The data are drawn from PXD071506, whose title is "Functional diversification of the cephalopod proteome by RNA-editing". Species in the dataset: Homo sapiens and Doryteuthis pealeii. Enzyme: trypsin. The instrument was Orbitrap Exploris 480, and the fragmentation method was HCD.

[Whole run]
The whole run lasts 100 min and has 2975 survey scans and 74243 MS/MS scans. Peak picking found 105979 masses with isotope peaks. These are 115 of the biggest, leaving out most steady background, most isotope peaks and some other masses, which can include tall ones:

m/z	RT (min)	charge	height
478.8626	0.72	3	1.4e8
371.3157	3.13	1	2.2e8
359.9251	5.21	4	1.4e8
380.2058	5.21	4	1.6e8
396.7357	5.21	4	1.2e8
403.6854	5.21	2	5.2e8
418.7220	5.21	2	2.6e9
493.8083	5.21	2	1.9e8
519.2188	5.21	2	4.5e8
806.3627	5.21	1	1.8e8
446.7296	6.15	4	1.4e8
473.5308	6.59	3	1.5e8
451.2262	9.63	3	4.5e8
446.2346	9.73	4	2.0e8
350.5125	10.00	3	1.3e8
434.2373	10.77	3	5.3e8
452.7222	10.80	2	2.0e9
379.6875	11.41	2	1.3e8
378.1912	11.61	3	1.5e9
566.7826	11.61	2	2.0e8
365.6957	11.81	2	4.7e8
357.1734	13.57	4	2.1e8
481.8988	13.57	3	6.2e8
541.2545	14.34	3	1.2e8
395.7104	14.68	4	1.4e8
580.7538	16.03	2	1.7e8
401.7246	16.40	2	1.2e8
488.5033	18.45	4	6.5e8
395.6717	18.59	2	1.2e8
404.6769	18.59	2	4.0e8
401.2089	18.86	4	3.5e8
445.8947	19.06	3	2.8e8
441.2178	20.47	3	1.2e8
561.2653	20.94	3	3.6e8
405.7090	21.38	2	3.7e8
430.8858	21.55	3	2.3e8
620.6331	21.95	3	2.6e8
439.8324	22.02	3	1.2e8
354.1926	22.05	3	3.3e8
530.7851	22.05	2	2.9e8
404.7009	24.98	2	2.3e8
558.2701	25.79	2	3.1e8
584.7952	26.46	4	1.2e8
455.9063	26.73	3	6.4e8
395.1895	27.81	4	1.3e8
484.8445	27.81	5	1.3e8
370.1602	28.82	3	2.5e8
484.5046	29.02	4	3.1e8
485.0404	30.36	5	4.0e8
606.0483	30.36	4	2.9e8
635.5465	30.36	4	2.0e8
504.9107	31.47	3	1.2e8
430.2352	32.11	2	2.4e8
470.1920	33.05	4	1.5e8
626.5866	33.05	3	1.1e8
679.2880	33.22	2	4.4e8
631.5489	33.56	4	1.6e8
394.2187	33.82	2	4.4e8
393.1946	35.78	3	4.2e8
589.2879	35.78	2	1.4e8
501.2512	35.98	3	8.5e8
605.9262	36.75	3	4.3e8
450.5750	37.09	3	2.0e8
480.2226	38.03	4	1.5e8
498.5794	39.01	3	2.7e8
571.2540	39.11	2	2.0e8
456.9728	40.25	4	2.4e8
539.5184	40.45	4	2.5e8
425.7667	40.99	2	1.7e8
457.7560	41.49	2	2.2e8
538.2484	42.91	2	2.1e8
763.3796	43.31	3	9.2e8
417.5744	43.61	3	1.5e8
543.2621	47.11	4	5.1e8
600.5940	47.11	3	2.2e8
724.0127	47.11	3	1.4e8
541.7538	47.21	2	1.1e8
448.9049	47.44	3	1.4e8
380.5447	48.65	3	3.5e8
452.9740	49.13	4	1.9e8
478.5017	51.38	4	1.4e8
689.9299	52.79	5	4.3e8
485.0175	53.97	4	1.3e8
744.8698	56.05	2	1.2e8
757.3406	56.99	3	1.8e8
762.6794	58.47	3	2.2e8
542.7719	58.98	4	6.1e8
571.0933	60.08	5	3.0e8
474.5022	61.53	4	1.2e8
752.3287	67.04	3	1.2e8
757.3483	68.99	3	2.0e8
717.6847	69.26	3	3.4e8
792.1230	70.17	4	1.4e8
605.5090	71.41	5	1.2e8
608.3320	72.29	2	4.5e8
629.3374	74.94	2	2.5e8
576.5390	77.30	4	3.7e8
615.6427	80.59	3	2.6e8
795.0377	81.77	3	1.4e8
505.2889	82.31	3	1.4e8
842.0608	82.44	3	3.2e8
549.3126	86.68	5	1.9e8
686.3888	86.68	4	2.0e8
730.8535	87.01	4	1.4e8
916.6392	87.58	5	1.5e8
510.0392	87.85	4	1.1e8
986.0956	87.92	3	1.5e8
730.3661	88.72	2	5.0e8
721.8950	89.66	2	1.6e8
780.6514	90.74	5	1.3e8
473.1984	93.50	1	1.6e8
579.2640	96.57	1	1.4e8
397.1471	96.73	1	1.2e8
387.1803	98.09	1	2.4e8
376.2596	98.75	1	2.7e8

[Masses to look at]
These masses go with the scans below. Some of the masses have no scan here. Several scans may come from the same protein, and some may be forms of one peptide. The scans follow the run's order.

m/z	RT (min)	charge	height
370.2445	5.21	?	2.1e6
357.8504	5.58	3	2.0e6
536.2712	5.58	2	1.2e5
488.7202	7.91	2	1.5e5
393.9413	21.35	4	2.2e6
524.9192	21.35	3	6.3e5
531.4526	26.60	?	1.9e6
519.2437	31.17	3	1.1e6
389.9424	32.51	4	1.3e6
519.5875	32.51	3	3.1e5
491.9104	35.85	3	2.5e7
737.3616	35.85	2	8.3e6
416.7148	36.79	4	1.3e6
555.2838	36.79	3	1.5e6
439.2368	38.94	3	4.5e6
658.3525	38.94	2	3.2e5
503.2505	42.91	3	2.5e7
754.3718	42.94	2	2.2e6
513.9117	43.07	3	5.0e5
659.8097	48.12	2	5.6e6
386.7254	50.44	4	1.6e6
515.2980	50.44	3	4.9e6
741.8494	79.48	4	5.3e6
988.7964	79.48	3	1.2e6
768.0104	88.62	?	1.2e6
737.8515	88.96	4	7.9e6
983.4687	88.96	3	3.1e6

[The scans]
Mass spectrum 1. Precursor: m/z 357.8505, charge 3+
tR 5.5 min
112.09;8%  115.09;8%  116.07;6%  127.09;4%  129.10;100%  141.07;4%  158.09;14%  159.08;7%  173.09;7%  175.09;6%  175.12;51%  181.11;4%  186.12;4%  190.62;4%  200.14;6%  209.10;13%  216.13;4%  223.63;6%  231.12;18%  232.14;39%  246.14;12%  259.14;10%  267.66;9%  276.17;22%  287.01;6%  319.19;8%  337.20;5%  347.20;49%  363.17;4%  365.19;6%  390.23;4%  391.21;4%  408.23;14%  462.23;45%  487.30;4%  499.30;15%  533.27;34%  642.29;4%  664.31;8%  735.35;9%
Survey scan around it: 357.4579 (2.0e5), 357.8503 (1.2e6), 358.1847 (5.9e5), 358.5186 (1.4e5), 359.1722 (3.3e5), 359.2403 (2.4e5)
Fragment annotation: 112.09 [imm. R-NH3]; 158.09 [y1-NH3+]; 173.09 [internal AT]; 175.12 [y1+]; 181.11 [internal HA-CO]; 200.14 [b2+]; 209.10 [internal HA]; 259.14 [y2-NH3+]; 276.17 [y2+]; 319.19 [b3-H2O+]; 337.20 [b3+]; 347.20 [y3+]; 363.17 [b7++]; 390.23 [b4-H2O+]; 391.21 [b4-NH3+]; 408.23 [b4+]; 462.23 [y4+]; 533.27 [y5+]; 664.31 [y6+]; 735.35 [y7+]
What it could be: {"AKHAMADATR": "98%"}
From: Myosin heavy chain isoform C (MYH, G4V4Y8, Doryteuthis pealeii)

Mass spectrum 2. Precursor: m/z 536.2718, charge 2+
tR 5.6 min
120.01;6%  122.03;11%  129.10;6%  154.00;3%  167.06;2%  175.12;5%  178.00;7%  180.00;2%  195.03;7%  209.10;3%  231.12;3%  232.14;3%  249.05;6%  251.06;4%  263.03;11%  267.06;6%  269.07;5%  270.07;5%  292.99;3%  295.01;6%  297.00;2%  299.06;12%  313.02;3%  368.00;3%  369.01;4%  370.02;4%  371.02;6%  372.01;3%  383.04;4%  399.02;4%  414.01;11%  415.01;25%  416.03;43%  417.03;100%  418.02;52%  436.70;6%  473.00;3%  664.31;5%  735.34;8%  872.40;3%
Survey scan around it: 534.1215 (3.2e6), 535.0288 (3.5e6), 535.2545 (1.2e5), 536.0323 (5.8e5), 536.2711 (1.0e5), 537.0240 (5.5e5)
The same neutral mass as scan 1, at another charge and at about the same time. The peaks in common include scan 1's y1+, y6+ and y7+.
Fragment annotation: 175.12 [y1+]; 436.70 [y8++]; 664.31 [y6+]; 735.34 [y7+]; 872.40 [y8+]
What it could be: {"AKHAMADATR": "90%"}
From: Myosin heavy chain isoform C (MYH, G4V4Y8, Doryteuthis pealeii)

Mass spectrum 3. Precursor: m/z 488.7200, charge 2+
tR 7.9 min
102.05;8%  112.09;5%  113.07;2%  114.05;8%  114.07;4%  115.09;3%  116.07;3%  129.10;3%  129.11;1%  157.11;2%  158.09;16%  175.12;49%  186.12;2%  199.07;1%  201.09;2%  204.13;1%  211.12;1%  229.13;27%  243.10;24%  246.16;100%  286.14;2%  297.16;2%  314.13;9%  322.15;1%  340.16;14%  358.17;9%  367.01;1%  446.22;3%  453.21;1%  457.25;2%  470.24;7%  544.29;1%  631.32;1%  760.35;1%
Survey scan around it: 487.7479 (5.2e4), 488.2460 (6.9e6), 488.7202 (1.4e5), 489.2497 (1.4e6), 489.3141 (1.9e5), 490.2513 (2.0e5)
Fragment annotation: 102.05 [a1+]; 112.09 [imm. R-NH3]; 129.11 [imm. R]; 157.11 [y1-H2O+]; 158.09 [y1-NH3+]; 175.12 [y1+]; 199.07 [b2-H2O+]; 229.13 [y4++]; 457.25 [y4+]; 544.29 [y5+]; 631.32 [y6+]; 760.35 [y7+]
What it could be: {"ESESSPGQR": "85%"}
From: Tyrosine-protein kinase ABL1 (ABL1, P00519, Homo sapiens)

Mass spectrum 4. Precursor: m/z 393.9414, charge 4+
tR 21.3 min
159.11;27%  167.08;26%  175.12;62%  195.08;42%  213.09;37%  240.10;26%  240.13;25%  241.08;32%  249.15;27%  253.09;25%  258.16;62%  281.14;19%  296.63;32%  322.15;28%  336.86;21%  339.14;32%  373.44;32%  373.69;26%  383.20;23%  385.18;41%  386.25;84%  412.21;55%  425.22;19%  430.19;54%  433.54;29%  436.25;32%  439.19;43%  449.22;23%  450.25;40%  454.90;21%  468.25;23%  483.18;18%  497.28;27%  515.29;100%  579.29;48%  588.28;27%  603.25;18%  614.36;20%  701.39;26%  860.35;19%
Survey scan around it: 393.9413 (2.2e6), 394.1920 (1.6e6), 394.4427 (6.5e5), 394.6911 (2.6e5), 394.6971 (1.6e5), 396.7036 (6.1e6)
Fragment annotation: 175.12 [y1+]; 240.10 [b2-H2O+]; 241.08 [b2-NH3+]; 258.16 [y2-CH4SO+]; 281.14 [y4-H2O++]; 322.15 [y2+]; 339.14 [b6-H2O++]; 383.20 [y6++]; 386.25 [y3-CH4SO+]; 436.25 [y8-CH4SO++]; 439.19 [b8-H2O++]; 450.25 [y3+]; 468.25 [y8++]; 483.18 [b4-H2O+]; 515.29 [y4-CH4SO+]; 579.29 [y4+]; 614.36 [y5-CH4SO+]; 701.39 [y6-CH4SO+]
What it could be: {"QEQDHGLSVEKM(+15.99)R": "99%"}
From: Myosin heavy chain isoform C (MYH, G4V4Y8, Doryteuthis pealeii)

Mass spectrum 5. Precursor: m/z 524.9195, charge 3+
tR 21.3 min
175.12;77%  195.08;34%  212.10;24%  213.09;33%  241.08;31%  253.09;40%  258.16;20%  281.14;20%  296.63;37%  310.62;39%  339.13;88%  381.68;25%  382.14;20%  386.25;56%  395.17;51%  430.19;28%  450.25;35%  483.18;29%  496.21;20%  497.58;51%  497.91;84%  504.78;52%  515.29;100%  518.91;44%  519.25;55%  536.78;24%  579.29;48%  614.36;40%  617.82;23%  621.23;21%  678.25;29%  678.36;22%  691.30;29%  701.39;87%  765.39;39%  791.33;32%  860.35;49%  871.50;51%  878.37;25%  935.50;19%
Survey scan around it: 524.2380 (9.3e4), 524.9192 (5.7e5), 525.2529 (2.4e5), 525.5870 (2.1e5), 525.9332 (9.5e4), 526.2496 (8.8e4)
The same neutral mass as scan 4, at another charge and at about the same time. Shared peaks include that scan's y1+, y3+ and y4+.
Fragment annotation: 175.12 [y1+]; 241.08 [b2-NH3+]; 253.09 [internal DH]; 258.16 [y2-CH4SO+]; 281.14 [y4-H2O++]; 310.62 [b5-H2O++]; 339.13 [b6-H2O++]; 386.25 [y3-CH4SO+]; 450.25 [y3+]; 483.18 [b4-H2O+]; 504.78 [y9-CH4SO++]; 515.29 [y4-CH4SO+]; 518.91 [precursor-H2O+++]; 519.25 [precursor-NH3+++]; 536.78 [y9++]; 579.29 [y4+]; 614.36 [y5-CH4SO+]; 621.23 [b5-NH3+]; 678.25 [b6-NH3+]; 678.36 [y5+]; 701.39 [y6-CH4SO+]; 765.39 [y6+]; 791.33 [b7-NH3+]; 871.50 [y8-CH4SO+]; 878.37 [b8-NH3+]; 935.50 [y8+]
What it could be: {"QEQDHGLSVEKM(+15.99)R": "99%"}
From: Myosin heavy chain isoform C (MYH, G4V4Y8, Doryteuthis pealeii)

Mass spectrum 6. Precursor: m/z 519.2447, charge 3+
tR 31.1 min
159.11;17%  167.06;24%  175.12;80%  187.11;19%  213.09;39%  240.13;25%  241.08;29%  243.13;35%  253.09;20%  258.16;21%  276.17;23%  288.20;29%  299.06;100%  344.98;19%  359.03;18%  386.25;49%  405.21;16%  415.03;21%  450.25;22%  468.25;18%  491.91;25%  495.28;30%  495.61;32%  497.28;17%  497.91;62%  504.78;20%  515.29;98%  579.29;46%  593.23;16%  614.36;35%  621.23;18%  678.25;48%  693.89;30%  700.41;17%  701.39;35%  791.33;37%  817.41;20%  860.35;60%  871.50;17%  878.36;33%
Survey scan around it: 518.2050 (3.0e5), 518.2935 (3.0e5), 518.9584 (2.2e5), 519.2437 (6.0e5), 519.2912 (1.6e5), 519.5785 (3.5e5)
Compared with scan 4, this peptide measures about 17.02 Da lighter. The peaks in common include that scan's y1+, y3+, y4+ and y8++.
Fragment annotation: 175.12 [y1+]; 213.09 [a2+]; 241.08 [b2+]; 258.16 [y2-CH4SO+]; 386.25 [y3-CH4SO+]; 450.25 [y3+]; 468.25 [y8++]; 497.91 [precursor-CH4SO+++]; 515.29 [y4-CH4SO+]; 579.29 [y4+]; 593.23 [a5+]; 614.36 [y5-CH4SO+]; 621.23 [b5+]; 678.25 [b6+]; 701.39 [y6-CH4SO+]; 791.33 [b7+]; 860.35 [b8-H2O+]; 871.50 [y8-CH4SO+]; 878.36 [b8+]
What it could be: {"(-17.03)-QEQDHGLSVEKM(+15.99)R": "99%"}
From: Myosin heavy chain isoform C (MYH, G4V4Y8, Doryteuthis pealeii)

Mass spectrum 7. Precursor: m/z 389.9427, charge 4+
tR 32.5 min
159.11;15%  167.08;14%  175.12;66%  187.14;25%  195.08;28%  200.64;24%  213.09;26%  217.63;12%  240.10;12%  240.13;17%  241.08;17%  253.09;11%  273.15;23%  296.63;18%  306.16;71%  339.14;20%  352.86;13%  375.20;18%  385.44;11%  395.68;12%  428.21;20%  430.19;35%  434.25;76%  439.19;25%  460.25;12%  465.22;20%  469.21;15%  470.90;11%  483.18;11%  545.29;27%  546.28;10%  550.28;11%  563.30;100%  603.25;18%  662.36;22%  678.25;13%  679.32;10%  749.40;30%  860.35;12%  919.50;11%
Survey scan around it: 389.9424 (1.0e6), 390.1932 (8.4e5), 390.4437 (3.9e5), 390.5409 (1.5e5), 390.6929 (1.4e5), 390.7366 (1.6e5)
Against scan 4, this peptide measures about 15.99 Da lighter. Shared peaks include scan 4's y1+. Moved by the same mass, divided by the ion's charge: scan 4's y2+ to 306.16, y3+ to 434.25, y4+ to 563.30, y6++ to 375.20, y8++ to 460.25.
Fragment annotation: 175.12 [y1+]; 217.63 [y3++]; 240.10 [b2-H2O+]; 241.08 [b2-NH3+]; 253.09 [internal DH]; 273.15 [y4-H2O++]; 306.16 [y2+]; 339.14 [b6-H2O++]; 352.86 [y9+++]; 375.20 [y6++]; 385.44 [precursor-H2O++++]; 395.68 [b7-H2O++]; 434.25 [y3+]; 439.19 [b8-H2O++]; 460.25 [y8++]; 483.18 [b4-H2O+]; 545.29 [y4-H2O+]; 563.30 [y4+]; 662.36 [y5+]; 678.25 [b6-NH3+]; 749.40 [y6+]; 919.50 [y8+]
What it could be: {"QEQDHGLSVEKMR": "99%"}
From: Myosin heavy chain isoform C (MYH, G4V4Y8, Doryteuthis pealeii)

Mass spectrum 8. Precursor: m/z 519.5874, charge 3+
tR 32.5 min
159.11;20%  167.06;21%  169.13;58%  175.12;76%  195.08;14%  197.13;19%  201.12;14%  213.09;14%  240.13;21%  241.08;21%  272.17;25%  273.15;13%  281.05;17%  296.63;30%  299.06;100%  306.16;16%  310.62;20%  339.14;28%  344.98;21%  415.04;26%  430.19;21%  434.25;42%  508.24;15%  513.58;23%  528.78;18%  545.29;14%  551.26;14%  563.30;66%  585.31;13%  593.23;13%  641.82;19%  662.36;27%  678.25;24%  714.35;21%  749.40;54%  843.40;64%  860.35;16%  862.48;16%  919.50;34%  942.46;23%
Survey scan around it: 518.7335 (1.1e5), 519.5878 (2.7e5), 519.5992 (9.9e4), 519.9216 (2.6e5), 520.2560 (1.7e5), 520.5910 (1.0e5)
Same neutral mass as scan 7, in a different charge state and at about the same time. Recurring here: that scan's y1+, y2+, y3+, y4+, y5+, y6+ and y8+.
Fragment annotation: 175.12 [y1+]; 201.12 [internal LS]; 241.08 [b2-NH3+]; 273.15 [y4-H2O++]; 306.16 [y2+]; 310.62 [b5-H2O++]; 339.14 [b6-H2O++]; 434.25 [y3+]; 513.58 [precursor-H2O+++]; 528.78 [y9++]; 545.29 [y4-H2O+]; 563.30 [y4+]; 641.82 [y11-NH3++]; 662.36 [y5+]; 678.25 [b6-NH3+]; 749.40 [y6+]; 862.48 [y7+]; 919.50 [y8+]
What it could be: {"QEQDHGLSVEKMR": "99%"}
From: Myosin heavy chain isoform C (MYH, G4V4Y8, Doryteuthis pealeii)

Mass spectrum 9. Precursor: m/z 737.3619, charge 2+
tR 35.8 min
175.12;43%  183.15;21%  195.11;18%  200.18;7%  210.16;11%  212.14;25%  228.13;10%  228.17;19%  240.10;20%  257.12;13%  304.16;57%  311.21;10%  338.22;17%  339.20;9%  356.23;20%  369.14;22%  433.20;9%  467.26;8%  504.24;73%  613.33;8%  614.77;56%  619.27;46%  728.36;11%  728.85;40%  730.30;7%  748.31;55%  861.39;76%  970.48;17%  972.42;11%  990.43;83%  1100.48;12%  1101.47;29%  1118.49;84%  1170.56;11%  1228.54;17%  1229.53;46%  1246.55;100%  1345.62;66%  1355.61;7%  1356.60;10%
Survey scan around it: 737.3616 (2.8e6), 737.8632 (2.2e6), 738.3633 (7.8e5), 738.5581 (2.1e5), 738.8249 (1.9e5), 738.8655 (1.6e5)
Fragment annotation: 175.12 [y1+]; 200.18 [a2+]; 210.16 [b2-H2O+]; 228.13 [internal VQ]; 228.17 [b2+]; 257.12 [internal QQ]; 304.16 [y2+]; 338.22 [b3-H2O+]; 339.20 [b3-NH3+]; 356.23 [b3+]; 433.20 [y3+]; 467.26 [b4-NH3+]; 504.24 [y4+]; 613.33 [b5+]; 614.77 [y10-H2O++]; 619.27 [y5+]; 728.36 [precursor-H2O++]; 728.85 [precursor-NH3++]; 730.30 [y6-H2O+]; 748.31 [y6+]; 861.39 [y7+]; 970.48 [b8+]; 972.42 [y8-H2O+]; 990.43 [y8+]; 1100.48 [y9-H2O+]; 1101.47 [y9-NH3+]; 1118.49 [y9+]; 1170.56 [b10+]; 1228.54 [y10-H2O+]; 1229.53 [y10-NH3+]; 1246.55 [y10+]; 1345.62 [y11+]
What it could be: {"KVQQELEDAEER": "99%"}
From: Myosin heavy chain isoform C (MYH, G4V4Y8, Doryteuthis pealeii)

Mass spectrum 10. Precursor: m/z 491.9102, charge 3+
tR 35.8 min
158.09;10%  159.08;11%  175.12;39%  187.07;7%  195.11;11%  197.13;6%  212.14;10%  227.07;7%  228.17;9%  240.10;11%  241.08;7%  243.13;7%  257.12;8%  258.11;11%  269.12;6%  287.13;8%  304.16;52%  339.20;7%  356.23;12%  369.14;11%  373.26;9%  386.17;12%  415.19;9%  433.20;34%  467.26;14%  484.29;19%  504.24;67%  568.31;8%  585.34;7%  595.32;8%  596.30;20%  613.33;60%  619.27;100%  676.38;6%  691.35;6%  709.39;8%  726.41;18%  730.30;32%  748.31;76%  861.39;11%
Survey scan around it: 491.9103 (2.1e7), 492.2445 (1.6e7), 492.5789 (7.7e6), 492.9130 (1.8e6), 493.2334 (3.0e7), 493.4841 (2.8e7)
Same neutral mass as scan 9, in a different charge state and at about the same time. Shared peaks include scan 9's b5+, y1+, y2+, y3+, y4+, y5+, y6+ and y7+.
Fragment annotation: 158.09 [y1-NH3+]; 159.08 [internal DA-CO]; 175.12 [y1+]; 187.07 [internal DA]; 228.17 [b2+]; 240.10 [internal QE-H2O]; 243.13 [internal EL]; 257.12 [internal QQ]; 258.11 [internal QE]; 287.13 [y2-NH3+]; 304.16 [y2+]; 339.20 [b3-NH3+]; 356.23 [b3+]; 386.17 [internal QQE]; 415.19 [y3-H2O+]; 433.20 [y3+]; 467.26 [b4-NH3+]; 484.29 [b4+]; 504.24 [y4+]; 585.34 [a5+]; 595.32 [b5-H2O+]; 596.30 [b5-NH3+]; 613.33 [b5+]; 619.27 [y5+]; 709.39 [b6-NH3+]; 726.41 [b6+]; 730.30 [y6-H2O+]; 748.31 [y6+]; 861.39 [y7+]
What it could be: {"KVQQELEDAEER": "99%"}
From: Myosin heavy chain isoform C (MYH, G4V4Y8, Doryteuthis pealeii)

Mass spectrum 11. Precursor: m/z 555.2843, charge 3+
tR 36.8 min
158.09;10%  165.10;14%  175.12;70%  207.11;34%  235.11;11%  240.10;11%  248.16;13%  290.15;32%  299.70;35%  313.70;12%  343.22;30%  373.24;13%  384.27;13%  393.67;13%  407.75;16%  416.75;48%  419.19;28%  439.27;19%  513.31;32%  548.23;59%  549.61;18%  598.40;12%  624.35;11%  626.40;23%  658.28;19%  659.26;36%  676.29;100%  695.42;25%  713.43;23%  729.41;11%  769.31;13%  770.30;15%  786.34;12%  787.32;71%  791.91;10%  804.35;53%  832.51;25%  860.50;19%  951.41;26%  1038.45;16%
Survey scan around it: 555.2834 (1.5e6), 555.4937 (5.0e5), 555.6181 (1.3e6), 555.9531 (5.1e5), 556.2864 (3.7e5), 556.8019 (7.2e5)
Fragment annotation: 158.09 [y1-NH3+]; 175.12 [y1+]; 207.11 [internal SF-CO]; 235.11 [internal SF]; 248.16 [b4-H2O++]; 290.15 [y2+]; 313.70 [b5++]; 384.27 [b3+]; 393.67 [y6-H2O++]; 419.19 [y3+]; 513.31 [b4+]; 548.23 [y4+]; 549.61 [precursor-NH3+++]; 598.40 [a5+]; 626.40 [b5+]; 658.28 [y5-H2O+]; 659.26 [y5-NH3+]; 676.29 [y5+]; 695.42 [b6-H2O+]; 713.43 [b6+]; 786.34 [y6-H2O+]; 787.32 [y6-NH3+]; 804.35 [y6+]; 832.51 [a7+]; 860.50 [b7+]; 951.41 [y7+]; 1038.45 [y8+]
What it could be: {"RVKELSFQQEEDR": "99%"}
From: Myosin heavy chain isoform C (MYH, G4V4Y8, Doryteuthis pealeii)

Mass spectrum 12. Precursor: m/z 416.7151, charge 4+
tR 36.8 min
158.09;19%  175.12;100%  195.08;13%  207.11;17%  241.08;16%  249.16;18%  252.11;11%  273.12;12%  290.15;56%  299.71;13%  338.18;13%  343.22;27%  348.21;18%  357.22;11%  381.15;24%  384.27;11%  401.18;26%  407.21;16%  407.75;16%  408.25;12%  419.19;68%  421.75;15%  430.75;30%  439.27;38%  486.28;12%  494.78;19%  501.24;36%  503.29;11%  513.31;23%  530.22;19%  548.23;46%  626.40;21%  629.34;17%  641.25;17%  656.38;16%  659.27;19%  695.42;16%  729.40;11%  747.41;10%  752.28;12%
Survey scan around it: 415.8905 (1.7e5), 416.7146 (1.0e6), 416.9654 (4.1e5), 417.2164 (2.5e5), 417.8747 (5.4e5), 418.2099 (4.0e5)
The same neutral mass as scan 11, in a different charge state and at about the same time. Shared peaks include scan 11's b3+, b4+, b5+, y1+, y2+, y3+ and y4+.
Fragment annotation: 158.09 [y1-NH3+]; 175.12 [y1+]; 273.12 [y2-NH3+]; 290.15 [y2+]; 348.21 [b6-H2O++]; 357.22 [b6++]; 384.27 [b3+]; 401.18 [y3-H2O+]; 419.19 [y3+]; 421.75 [b7-H2O++]; 430.75 [b7++]; 494.78 [b8++]; 513.31 [b4+]; 530.22 [y4-H2O+]; 548.23 [y4+]; 626.40 [b5+]; 659.27 [y5-NH3+]; 695.42 [b6-H2O+]
What it could be: {"RVKELSFQQEEDR": "99%"}
From: Myosin heavy chain isoform C (MYH, G4V4Y8, Doryteuthis pealeii)

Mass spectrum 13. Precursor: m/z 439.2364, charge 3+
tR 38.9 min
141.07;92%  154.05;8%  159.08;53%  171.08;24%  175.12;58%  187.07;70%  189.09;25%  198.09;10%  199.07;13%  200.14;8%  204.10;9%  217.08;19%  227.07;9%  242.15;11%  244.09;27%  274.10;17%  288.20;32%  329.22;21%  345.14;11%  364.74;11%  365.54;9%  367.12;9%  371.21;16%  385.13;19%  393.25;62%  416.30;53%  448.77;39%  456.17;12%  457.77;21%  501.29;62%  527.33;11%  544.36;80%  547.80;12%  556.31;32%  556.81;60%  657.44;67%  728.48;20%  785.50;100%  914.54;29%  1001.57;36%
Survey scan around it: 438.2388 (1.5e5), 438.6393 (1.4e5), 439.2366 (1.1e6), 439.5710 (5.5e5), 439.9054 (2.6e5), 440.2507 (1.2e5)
Fragment annotation: 159.08 [a2+]; 175.12 [y1+]; 187.07 [b2+]; 189.09 [internal SE-CO]; 199.07 [internal SE-H2O]; 200.14 [y3-NH3++]; 217.08 [internal SE]; 242.15 [internal LQ]; 244.09 [internal DQ]; 274.10 [internal SEG]; 288.20 [y2+]; 329.22 [y5++]; 345.14 [internal QSE]; 364.74 [y6++]; 385.13 [b4-NH3+]; 393.25 [y7++]; 416.30 [y3+]; 448.77 [y8-H2O++]; 457.77 [y8++]; 501.29 [y9++]; 527.33 [y4-NH3+]; 544.36 [y4+]; 556.31 [y10-H2O++]; 556.81 [y10-NH3++]; 657.44 [y5+]; 728.48 [y6+]; 785.50 [y7+]; 914.54 [y8+]; 1001.57 [y9+]
What it could be: {"ADQSEGALQKLR": "99%"}
From: Myosin heavy chain isoform C (MYH, G4V4Y8, Doryteuthis pealeii)

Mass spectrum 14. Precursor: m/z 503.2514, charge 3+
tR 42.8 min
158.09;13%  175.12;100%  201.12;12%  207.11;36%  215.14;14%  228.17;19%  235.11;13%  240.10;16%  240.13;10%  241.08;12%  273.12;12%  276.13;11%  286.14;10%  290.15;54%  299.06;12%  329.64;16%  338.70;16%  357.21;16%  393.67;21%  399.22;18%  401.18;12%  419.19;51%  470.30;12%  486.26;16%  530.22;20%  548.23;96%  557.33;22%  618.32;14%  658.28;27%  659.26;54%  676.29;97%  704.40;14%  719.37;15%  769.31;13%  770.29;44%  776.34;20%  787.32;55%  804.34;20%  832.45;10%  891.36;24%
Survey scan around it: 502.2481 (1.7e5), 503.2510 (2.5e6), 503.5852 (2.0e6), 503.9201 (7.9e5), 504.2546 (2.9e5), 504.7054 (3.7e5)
Against scan 11, this peptide measures about 156.10 Da lighter. The peaks in common include that scan's y1+, y2+, y3+, y4+, y5+ and y6+. Moved by the same mass: scan 11's b3+ to 228.17 (b2+ here), b4+ to 357.21 (b3+ here), b5+ to 470.30 (b4+ here), b6+ to 557.33 (b5+ here), b7+ to 704.40 (b6+ here).
Fragment annotation: 158.09 [y1-NH3+]; 175.12 [y1+]; 201.12 [internal LS]; 207.11 [internal SF-CO]; 228.17 [b2+]; 235.11 [internal SF]; 273.12 [y2-NH3+]; 276.13 [internal FQ]; 290.15 [y2+]; 329.64 [y5-H2O++]; 357.21 [b3+]; 393.67 [y6-H2O++]; 401.18 [y3-H2O+]; 419.19 [y3+]; 470.30 [b4+]; 530.22 [y4-H2O+]; 548.23 [y4+]; 557.33 [b5+]; 658.28 [y5-H2O+]; 659.26 [y5-NH3+]; 676.29 [y5+]; 704.40 [b6+]; 787.32 [y6-NH3+]; 804.34 [y6+]; 832.45 [b7+]
What it could be: {"VKELSFQQEEDR": "99%"}
From: Myosin heavy chain isoform C (MYH, G4V4Y8, Doryteuthis pealeii)

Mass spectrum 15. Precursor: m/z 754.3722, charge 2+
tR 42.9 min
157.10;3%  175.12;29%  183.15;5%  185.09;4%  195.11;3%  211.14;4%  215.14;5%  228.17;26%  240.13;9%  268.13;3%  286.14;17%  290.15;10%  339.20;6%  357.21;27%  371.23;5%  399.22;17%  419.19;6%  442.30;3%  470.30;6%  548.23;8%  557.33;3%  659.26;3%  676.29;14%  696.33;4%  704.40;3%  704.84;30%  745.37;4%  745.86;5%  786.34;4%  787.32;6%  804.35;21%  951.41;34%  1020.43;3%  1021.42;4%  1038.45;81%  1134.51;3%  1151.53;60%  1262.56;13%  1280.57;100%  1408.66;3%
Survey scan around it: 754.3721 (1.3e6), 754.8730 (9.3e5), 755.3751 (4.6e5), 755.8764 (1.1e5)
Same neutral mass as scan 14, in a different charge state and at about the same time. Shared peaks include scan 14's b5+, b6+, y1+, y2+, y3+, y4+, y5+ and y6+.
Fragment annotation: 175.12 [y1+]; 211.14 [b2-NH3+]; 228.17 [b2+]; 290.15 [y2+]; 339.20 [b3-H2O+]; 357.21 [b3+]; 371.23 [internal KEL]; 419.19 [y3+]; 442.30 [a4+]; 470.30 [b4+]; 548.23 [y4+]; 557.33 [b5+]; 659.26 [y5-NH3+]; 676.29 [y5+]; 696.33 [y11-NH3++]; 704.40 [b6+]; 704.84 [y11++]; 745.37 [precursor-H2O++]; 745.86 [precursor-NH3++]; 786.34 [y6-H2O+]; 787.32 [y6-NH3+]; 804.35 [y6+]; 951.41 [y7+]; 1020.43 [y8-H2O+]; 1021.42 [y8-NH3+]; 1038.45 [y8+]; 1134.51 [y9-NH3+]; 1151.53 [y9+]; 1262.56 [y10-H2O+]; 1280.57 [y10+]; 1408.66 [y11+]
What it could be: {"VKELSFQQEEDR": "99%"}
From: Myosin heavy chain isoform C (MYH, G4V4Y8, Doryteuthis pealeii)

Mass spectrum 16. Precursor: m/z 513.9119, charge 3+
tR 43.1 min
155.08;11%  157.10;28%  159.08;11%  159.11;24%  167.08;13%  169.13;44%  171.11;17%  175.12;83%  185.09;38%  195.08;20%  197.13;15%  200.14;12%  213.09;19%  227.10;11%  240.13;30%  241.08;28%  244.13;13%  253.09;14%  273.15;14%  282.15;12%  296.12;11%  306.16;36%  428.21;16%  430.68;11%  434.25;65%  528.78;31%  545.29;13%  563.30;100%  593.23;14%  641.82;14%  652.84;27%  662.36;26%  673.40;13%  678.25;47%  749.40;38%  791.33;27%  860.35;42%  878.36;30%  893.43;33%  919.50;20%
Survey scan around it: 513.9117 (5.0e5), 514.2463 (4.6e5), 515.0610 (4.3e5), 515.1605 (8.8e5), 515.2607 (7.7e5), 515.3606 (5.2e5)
Relative to scan 6, the neutral mass is about 16.00 Da lighter. Shared peaks include that scan's b2+, b6+, b7+, b8+ and y1+. Shifted by that mass: that scan's y3+ to 434.25, y4+ to 563.30.
Fragment annotation: 171.11 [internal GL]; 175.12 [y1+]; 213.09 [a2+]; 241.08 [b2+]; 253.09 [internal DH]; 273.15 [y4-H2O++]; 282.15 [y4++]; 306.16 [y2+]; 430.68 [b8-H2O++]; 434.25 [y3+]; 528.78 [y9++]; 545.29 [y4-H2O+]; 563.30 [y4+]; 641.82 [y11-NH3++]; 662.36 [y5+]; 678.25 [b6+]; 749.40 [y6+]; 791.33 [b7+]; 860.35 [b8-H2O+]; 878.36 [b8+]; 919.50 [y8+]
What it could be: {"(-17.03)-QEQDHGLSVEKMR": "99%"}
From: Myosin heavy chain isoform C (MYH, G4V4Y8, Doryteuthis pealeii)

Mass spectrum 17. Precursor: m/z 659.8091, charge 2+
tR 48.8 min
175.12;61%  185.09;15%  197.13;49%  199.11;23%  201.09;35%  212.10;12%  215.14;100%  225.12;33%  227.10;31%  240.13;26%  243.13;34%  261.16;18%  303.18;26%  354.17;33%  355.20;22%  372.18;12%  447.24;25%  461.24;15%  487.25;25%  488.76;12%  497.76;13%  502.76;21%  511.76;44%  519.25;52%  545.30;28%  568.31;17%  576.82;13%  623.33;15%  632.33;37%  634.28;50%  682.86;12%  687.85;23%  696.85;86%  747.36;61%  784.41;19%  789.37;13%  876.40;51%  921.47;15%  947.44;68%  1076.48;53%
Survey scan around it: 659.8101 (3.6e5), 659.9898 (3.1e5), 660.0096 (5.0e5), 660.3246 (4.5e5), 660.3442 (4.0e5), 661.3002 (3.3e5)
Fragment annotation: 175.12 [y1+]; 201.09 [internal EA]; 215.14 [a2+]; 225.12 [b2-H2O+]; 243.13 [b2+]; 303.18 [y2+]; 354.17 [b3-H2O+]; 372.18 [b3+]; 519.25 [y4+]; 634.28 [y5+]; 747.36 [y6+]; 876.40 [y7+]; 947.44 [y8+]; 1076.48 [y9+]
What it could be: {"ELEAELDSEQR": "99%"}
From: Myosin heavy chain isoform C (MYH, G4V4Y8, Doryteuthis pealeii)

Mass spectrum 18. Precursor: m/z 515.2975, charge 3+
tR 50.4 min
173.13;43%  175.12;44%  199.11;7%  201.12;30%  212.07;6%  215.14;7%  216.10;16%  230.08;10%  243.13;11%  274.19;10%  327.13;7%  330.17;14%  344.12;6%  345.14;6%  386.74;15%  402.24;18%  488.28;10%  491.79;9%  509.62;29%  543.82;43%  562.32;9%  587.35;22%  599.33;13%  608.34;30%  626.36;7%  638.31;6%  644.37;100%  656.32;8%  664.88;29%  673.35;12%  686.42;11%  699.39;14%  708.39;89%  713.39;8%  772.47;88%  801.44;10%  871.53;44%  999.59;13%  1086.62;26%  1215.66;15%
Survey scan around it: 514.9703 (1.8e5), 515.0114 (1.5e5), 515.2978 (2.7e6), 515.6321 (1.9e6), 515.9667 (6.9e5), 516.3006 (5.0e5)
Fragment annotation: 173.13 [internal SL-CO]; 175.12 [y1+]; 199.11 [b2-NH3+]; 201.12 [internal SL]; 215.14 [internal LE-CO]; 216.10 [internal SQ]; 243.13 [internal LE]; 274.19 [y2+]; 327.13 [internal ESQ-H2O]; 330.17 [internal SLE]; 345.14 [internal ESQ]; 386.74 [y6++]; 402.24 [y3+]; 491.79 [y8-NH3++]; 509.62 [precursor-NH3+++]; 543.82 [y9++]; 599.33 [y10-H2O++]; 608.34 [y10++]; 626.36 [y5-H2O+]; 644.37 [y5+]; 656.32 [b6-NH3+]; 664.88 [y11++]; 673.35 [b6+]; 699.39 [y12-H2O++]; 708.39 [y12++]; 772.47 [y6+]; 871.53 [y7+]; 999.59 [y8+]; 1086.62 [y9+]; 1215.66 [y10+]
What it could be: {"KSLESQVKELQVR": "99%"}
From: Myosin heavy chain isoform C (MYH, G4V4Y8, Doryteuthis pealeii)

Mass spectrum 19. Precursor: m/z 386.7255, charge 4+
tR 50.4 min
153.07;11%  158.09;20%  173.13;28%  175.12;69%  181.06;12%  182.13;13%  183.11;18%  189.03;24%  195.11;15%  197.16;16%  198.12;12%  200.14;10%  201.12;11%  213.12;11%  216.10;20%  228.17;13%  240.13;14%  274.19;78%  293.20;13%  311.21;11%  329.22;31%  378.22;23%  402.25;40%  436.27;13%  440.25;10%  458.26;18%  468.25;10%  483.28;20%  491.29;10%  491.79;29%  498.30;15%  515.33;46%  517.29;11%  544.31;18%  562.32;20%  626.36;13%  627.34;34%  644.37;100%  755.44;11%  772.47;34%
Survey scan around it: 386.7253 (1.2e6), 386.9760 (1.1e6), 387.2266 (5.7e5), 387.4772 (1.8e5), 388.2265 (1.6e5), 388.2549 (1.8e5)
Same neutral mass as scan 18, in a different charge state and at about the same time. Recurring here: scan 18's y1+, y2+, y3+, y5+ and y6+.
Fragment annotation: 158.09 [y1-NH3+]; 173.13 [internal SL-CO]; 175.12 [y1+]; 183.11 [internal SL-H2O]; 198.12 [b2-H2O+]; 201.12 [internal SL]; 216.10 [internal SQ]; 228.17 [internal VK]; 274.19 [y2+]; 311.21 [b3-H2O+]; 329.22 [b3+]; 378.22 [y6-NH3++]; 402.25 [y3+]; 436.27 [y7++]; 440.25 [b4-H2O+]; 458.26 [b4+]; 491.29 [y8-H2O++]; 491.79 [y8-NH3++]; 498.30 [y4-NH3+]; 515.33 [y4+]; 626.36 [y5-H2O+]; 627.34 [y5-NH3+]; 644.37 [y5+]; 755.44 [y6-NH3+]; 772.47 [y6+]
What it could be: {"KSLESQVKELQVR": "99%"}
From: Myosin heavy chain isoform C (MYH, G4V4Y8, Doryteuthis pealeii)

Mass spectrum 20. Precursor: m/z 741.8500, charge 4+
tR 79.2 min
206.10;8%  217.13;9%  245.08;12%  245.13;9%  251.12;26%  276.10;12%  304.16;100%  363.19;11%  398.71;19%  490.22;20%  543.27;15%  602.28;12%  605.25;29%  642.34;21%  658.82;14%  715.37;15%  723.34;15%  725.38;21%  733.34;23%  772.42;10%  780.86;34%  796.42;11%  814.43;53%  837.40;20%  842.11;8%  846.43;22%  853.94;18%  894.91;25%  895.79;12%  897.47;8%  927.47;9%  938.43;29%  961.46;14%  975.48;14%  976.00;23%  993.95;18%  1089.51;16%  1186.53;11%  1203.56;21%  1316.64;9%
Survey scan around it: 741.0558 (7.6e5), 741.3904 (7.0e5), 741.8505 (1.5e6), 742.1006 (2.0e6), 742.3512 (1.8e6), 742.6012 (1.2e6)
Fragment annotation: 245.08 [internal DE]; 276.10 [internal M(+15.99)Q]; 304.16 [y2+]; 363.19 [b7-H2O++]; 398.71 [b8-H2O++]; 490.22 [y4+]; 543.27 [b5+]; 602.28 [y10++]; 605.25 [y5+]; 642.34 [b6+]; 658.82 [y11++]; 723.34 [y12++]; 725.38 [b7-H2O+]; 733.34 [y6+]; 780.86 [y13++]; 796.42 [b8-H2O+]; 814.43 [b8+]; 837.40 [y14++]; 846.43 [y7+]; 894.91 [y15++]; 897.47 [b9-CH4SO+]; 938.43 [b17++]; 961.46 [b9+]; 975.48 [y8+]; 993.95 [y17-NH3++]; 1089.51 [b10+]; 1186.53 [y10-NH3+]; 1203.56 [y10+]; 1316.64 [y11+]
What it could be: {"KLEGDVTAM(+15.99)QSDLDELNNELKDADER": "99%"}
From: Myosin heavy chain isoform C (MYH, G4V4Y8, Doryteuthis pealeii)

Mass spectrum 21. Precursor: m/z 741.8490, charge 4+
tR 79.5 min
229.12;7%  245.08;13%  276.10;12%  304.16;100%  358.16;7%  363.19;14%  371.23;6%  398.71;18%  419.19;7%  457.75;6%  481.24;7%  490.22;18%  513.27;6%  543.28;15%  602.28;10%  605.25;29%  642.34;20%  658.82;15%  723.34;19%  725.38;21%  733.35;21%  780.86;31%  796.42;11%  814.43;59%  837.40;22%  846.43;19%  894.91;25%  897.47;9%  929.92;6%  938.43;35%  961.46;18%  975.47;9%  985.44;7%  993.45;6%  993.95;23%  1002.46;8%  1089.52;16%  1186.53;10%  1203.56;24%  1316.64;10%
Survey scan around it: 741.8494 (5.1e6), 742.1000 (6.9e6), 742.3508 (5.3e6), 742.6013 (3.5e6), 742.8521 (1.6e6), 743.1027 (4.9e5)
Same precursor as scan 20 and at about the same time. Recurring here: scan 20's y10+, y10++, y11+, y11++, y12++, y13++, y14++ and y15++.
Fragment annotation: 229.12 [internal DL]; 245.08 [internal DE]; 276.10 [internal M(+15.99)Q]; 304.16 [y2+]; 358.16 [internal LDE]; 363.19 [b7-H2O++]; 371.23 [b3+]; 398.71 [b8-H2O++]; 419.19 [y3+]; 481.24 [b9++]; 490.22 [y4+]; 543.28 [b5+]; 602.28 [y10++]; 605.25 [y5+]; 642.34 [b6+]; 658.82 [y11++]; 723.34 [y12++]; 725.38 [b7-H2O+]; 733.35 [y6+]; 780.86 [y13++]; 796.42 [b8-H2O+]; 814.43 [b8+]; 837.40 [y14++]; 846.43 [y7+]; 894.91 [y15++]; 897.47 [b9-CH4SO+]; 929.92 [b17-NH3++]; 938.43 [b17++]; 961.46 [b9+]; 975.47 [y8+]; 993.45 [y17-H2O++]; 993.95 [y17-NH3++]; 1002.46 [y17++]; 1089.52 [b10+]; 1186.53 [y10-NH3+]; 1203.56 [y10+]; 1316.64 [y11+]
What it could be: {"KLEGDVTAM(+15.99)QSDLDELNNELKDADER": "99%"}
From: Myosin heavy chain isoform C (MYH, G4V4Y8, Doryteuthis pealeii)

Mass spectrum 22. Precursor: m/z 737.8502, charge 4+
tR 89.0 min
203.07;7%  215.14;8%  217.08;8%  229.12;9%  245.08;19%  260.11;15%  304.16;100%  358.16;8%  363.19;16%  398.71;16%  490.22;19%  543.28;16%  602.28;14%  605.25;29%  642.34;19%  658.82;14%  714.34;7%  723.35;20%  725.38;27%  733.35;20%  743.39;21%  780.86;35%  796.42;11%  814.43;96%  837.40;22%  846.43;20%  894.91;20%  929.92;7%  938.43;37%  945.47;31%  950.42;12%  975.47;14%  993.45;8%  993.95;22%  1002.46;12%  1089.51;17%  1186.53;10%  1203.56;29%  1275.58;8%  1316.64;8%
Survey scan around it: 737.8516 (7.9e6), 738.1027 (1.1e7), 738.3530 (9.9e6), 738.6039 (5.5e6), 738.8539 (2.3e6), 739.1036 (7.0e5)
Compared with scan 21, this peptide measures about 16.00 Da lighter. The peaks in common include that scan's y10++, y11+, y11++, y12++, y13++, y14++, y15++ and y17++. Shifted by that mass: scan 21's b9+ to 945.47.
Fragment annotation: 203.07 [internal SD]; 217.08 [internal DE-CO]; 229.12 [internal DL]; 245.08 [internal DE]; 260.11 [internal MQ]; 304.16 [y2+]; 358.16 [internal LDE]; 363.19 [b7-H2O++]; 398.71 [b8-H2O++]; 490.22 [y4+]; 543.28 [b5+]; 602.28 [y10++]; 605.25 [y5+]; 642.34 [b6+]; 658.82 [y11++]; 714.34 [y12-H2O++]; 723.35 [y12++]; 725.38 [b7-H2O+]; 733.35 [y6+]; 743.39 [b7+]; 780.86 [y13++]; 796.42 [b8-H2O+]; 814.43 [b8+]; 837.40 [y14++]; 846.43 [y7+]; 894.91 [y15++]; 929.92 [y16-NH3++]; 938.43 [y16++]; 945.47 [b9+]; 975.47 [y8+]; 993.45 [y17-H2O++]; 993.95 [y17-NH3++]; 1002.46 [y17++]; 1089.51 [y9+]; 1186.53 [y10-NH3+]; 1203.56 [y10+]; 1275.58 [b12+]; 1316.64 [y11+]
What it could be: {"KLEGDVTAMQSDLDELNNELKDADER": "99%"}
From: Myosin heavy chain isoform C (MYH, G4V4Y8, Doryteuthis pealeii)

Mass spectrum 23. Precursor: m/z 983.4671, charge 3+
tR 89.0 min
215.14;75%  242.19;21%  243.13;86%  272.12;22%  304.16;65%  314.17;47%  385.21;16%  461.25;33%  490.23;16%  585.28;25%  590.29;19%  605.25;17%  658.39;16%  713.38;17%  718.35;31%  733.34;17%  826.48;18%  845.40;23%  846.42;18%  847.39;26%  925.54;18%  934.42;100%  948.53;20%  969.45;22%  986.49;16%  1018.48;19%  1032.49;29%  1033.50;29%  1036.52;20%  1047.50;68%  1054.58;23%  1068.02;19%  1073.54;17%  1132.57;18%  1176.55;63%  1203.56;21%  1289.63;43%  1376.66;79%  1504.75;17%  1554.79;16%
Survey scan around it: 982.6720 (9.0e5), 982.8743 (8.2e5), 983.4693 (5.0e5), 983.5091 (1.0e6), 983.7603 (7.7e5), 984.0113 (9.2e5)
The same neutral mass as scan 22, in a different charge state and at about the same time. The peaks in common include that scan's y2+, y4+, y5+, y6+ and y10+.
Fragment annotation: 242.19 [b2+]; 304.16 [y2+]; 490.23 [y4+]; 605.25 [y5+]; 733.34 [y6+]; 1073.54 [b10+]; 1203.56 [y10+]
What it could be: {"KLEGDVTAMQSDLDELNNELKDADER": "90%"}
From: Myosin heavy chain isoform C (MYH, G4V4Y8, Doryteuthis pealeii)

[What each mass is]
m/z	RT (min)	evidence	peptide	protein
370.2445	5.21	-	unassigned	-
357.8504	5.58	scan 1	AKHAMADATR	MYH
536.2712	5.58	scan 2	AKHAMADATR	MYH
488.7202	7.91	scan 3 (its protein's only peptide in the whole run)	ESESSPGQR	ABL1 (rests on one peptide)
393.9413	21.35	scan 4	QEQDHGLSVEKM(+15.99)R	MYH
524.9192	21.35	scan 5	QEQDHGLSVEKM(+15.99)R	MYH
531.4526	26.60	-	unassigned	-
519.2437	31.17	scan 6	(-17.03)-QEQDHGLSVEKM(+15.99)R	MYH
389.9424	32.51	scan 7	QEQDHGLSVEKMR	MYH
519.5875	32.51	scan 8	QEQDHGLSVEKMR	MYH
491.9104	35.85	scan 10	KVQQELEDAEER	MYH
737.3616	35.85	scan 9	KVQQELEDAEER	MYH
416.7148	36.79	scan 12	RVKELSFQQEEDR	MYH
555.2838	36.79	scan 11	RVKELSFQQEEDR	MYH
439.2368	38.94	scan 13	ADQSEGALQKLR	MYH
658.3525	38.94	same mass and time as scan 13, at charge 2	ADQSEGALQKLR	MYH
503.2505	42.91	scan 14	VKELSFQQEEDR	MYH
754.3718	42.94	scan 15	VKELSFQQEEDR	MYH
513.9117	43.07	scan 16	(-17.03)-QEQDHGLSVEKMR	MYH
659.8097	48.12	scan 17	ELEAELDSEQR	MYH
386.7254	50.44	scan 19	KSLESQVKELQVR	MYH
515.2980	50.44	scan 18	KSLESQVKELQVR	MYH
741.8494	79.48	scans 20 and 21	KLEGDVTAM(+15.99)QSDLDELNNELKDADER	MYH
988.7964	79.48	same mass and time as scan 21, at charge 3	KLEGDVTAM(+15.99)QSDLDELNNELKDADER	MYH
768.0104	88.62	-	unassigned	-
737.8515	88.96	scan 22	KLEGDVTAMQSDLDELNNELKDADER	MYH
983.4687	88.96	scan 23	KLEGDVTAMQSDLDELNNELKDADER	MYH

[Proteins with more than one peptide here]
- Scans 1, 2, 4, 5, 6, 7, 8, 9, 10, 11, 12, 13, 14, 15, 16, 17, 18, 19, 20, 21, 22 and 23: 9 peptides of Myosin heavy chain isoform C (MYH, G4V4Y8, Doryteuthis pealeii). These scans cover residues 1729-1764, 1771-1796, 1821-1831, 1846-1858 and 1898-1921 of its 1948 residues.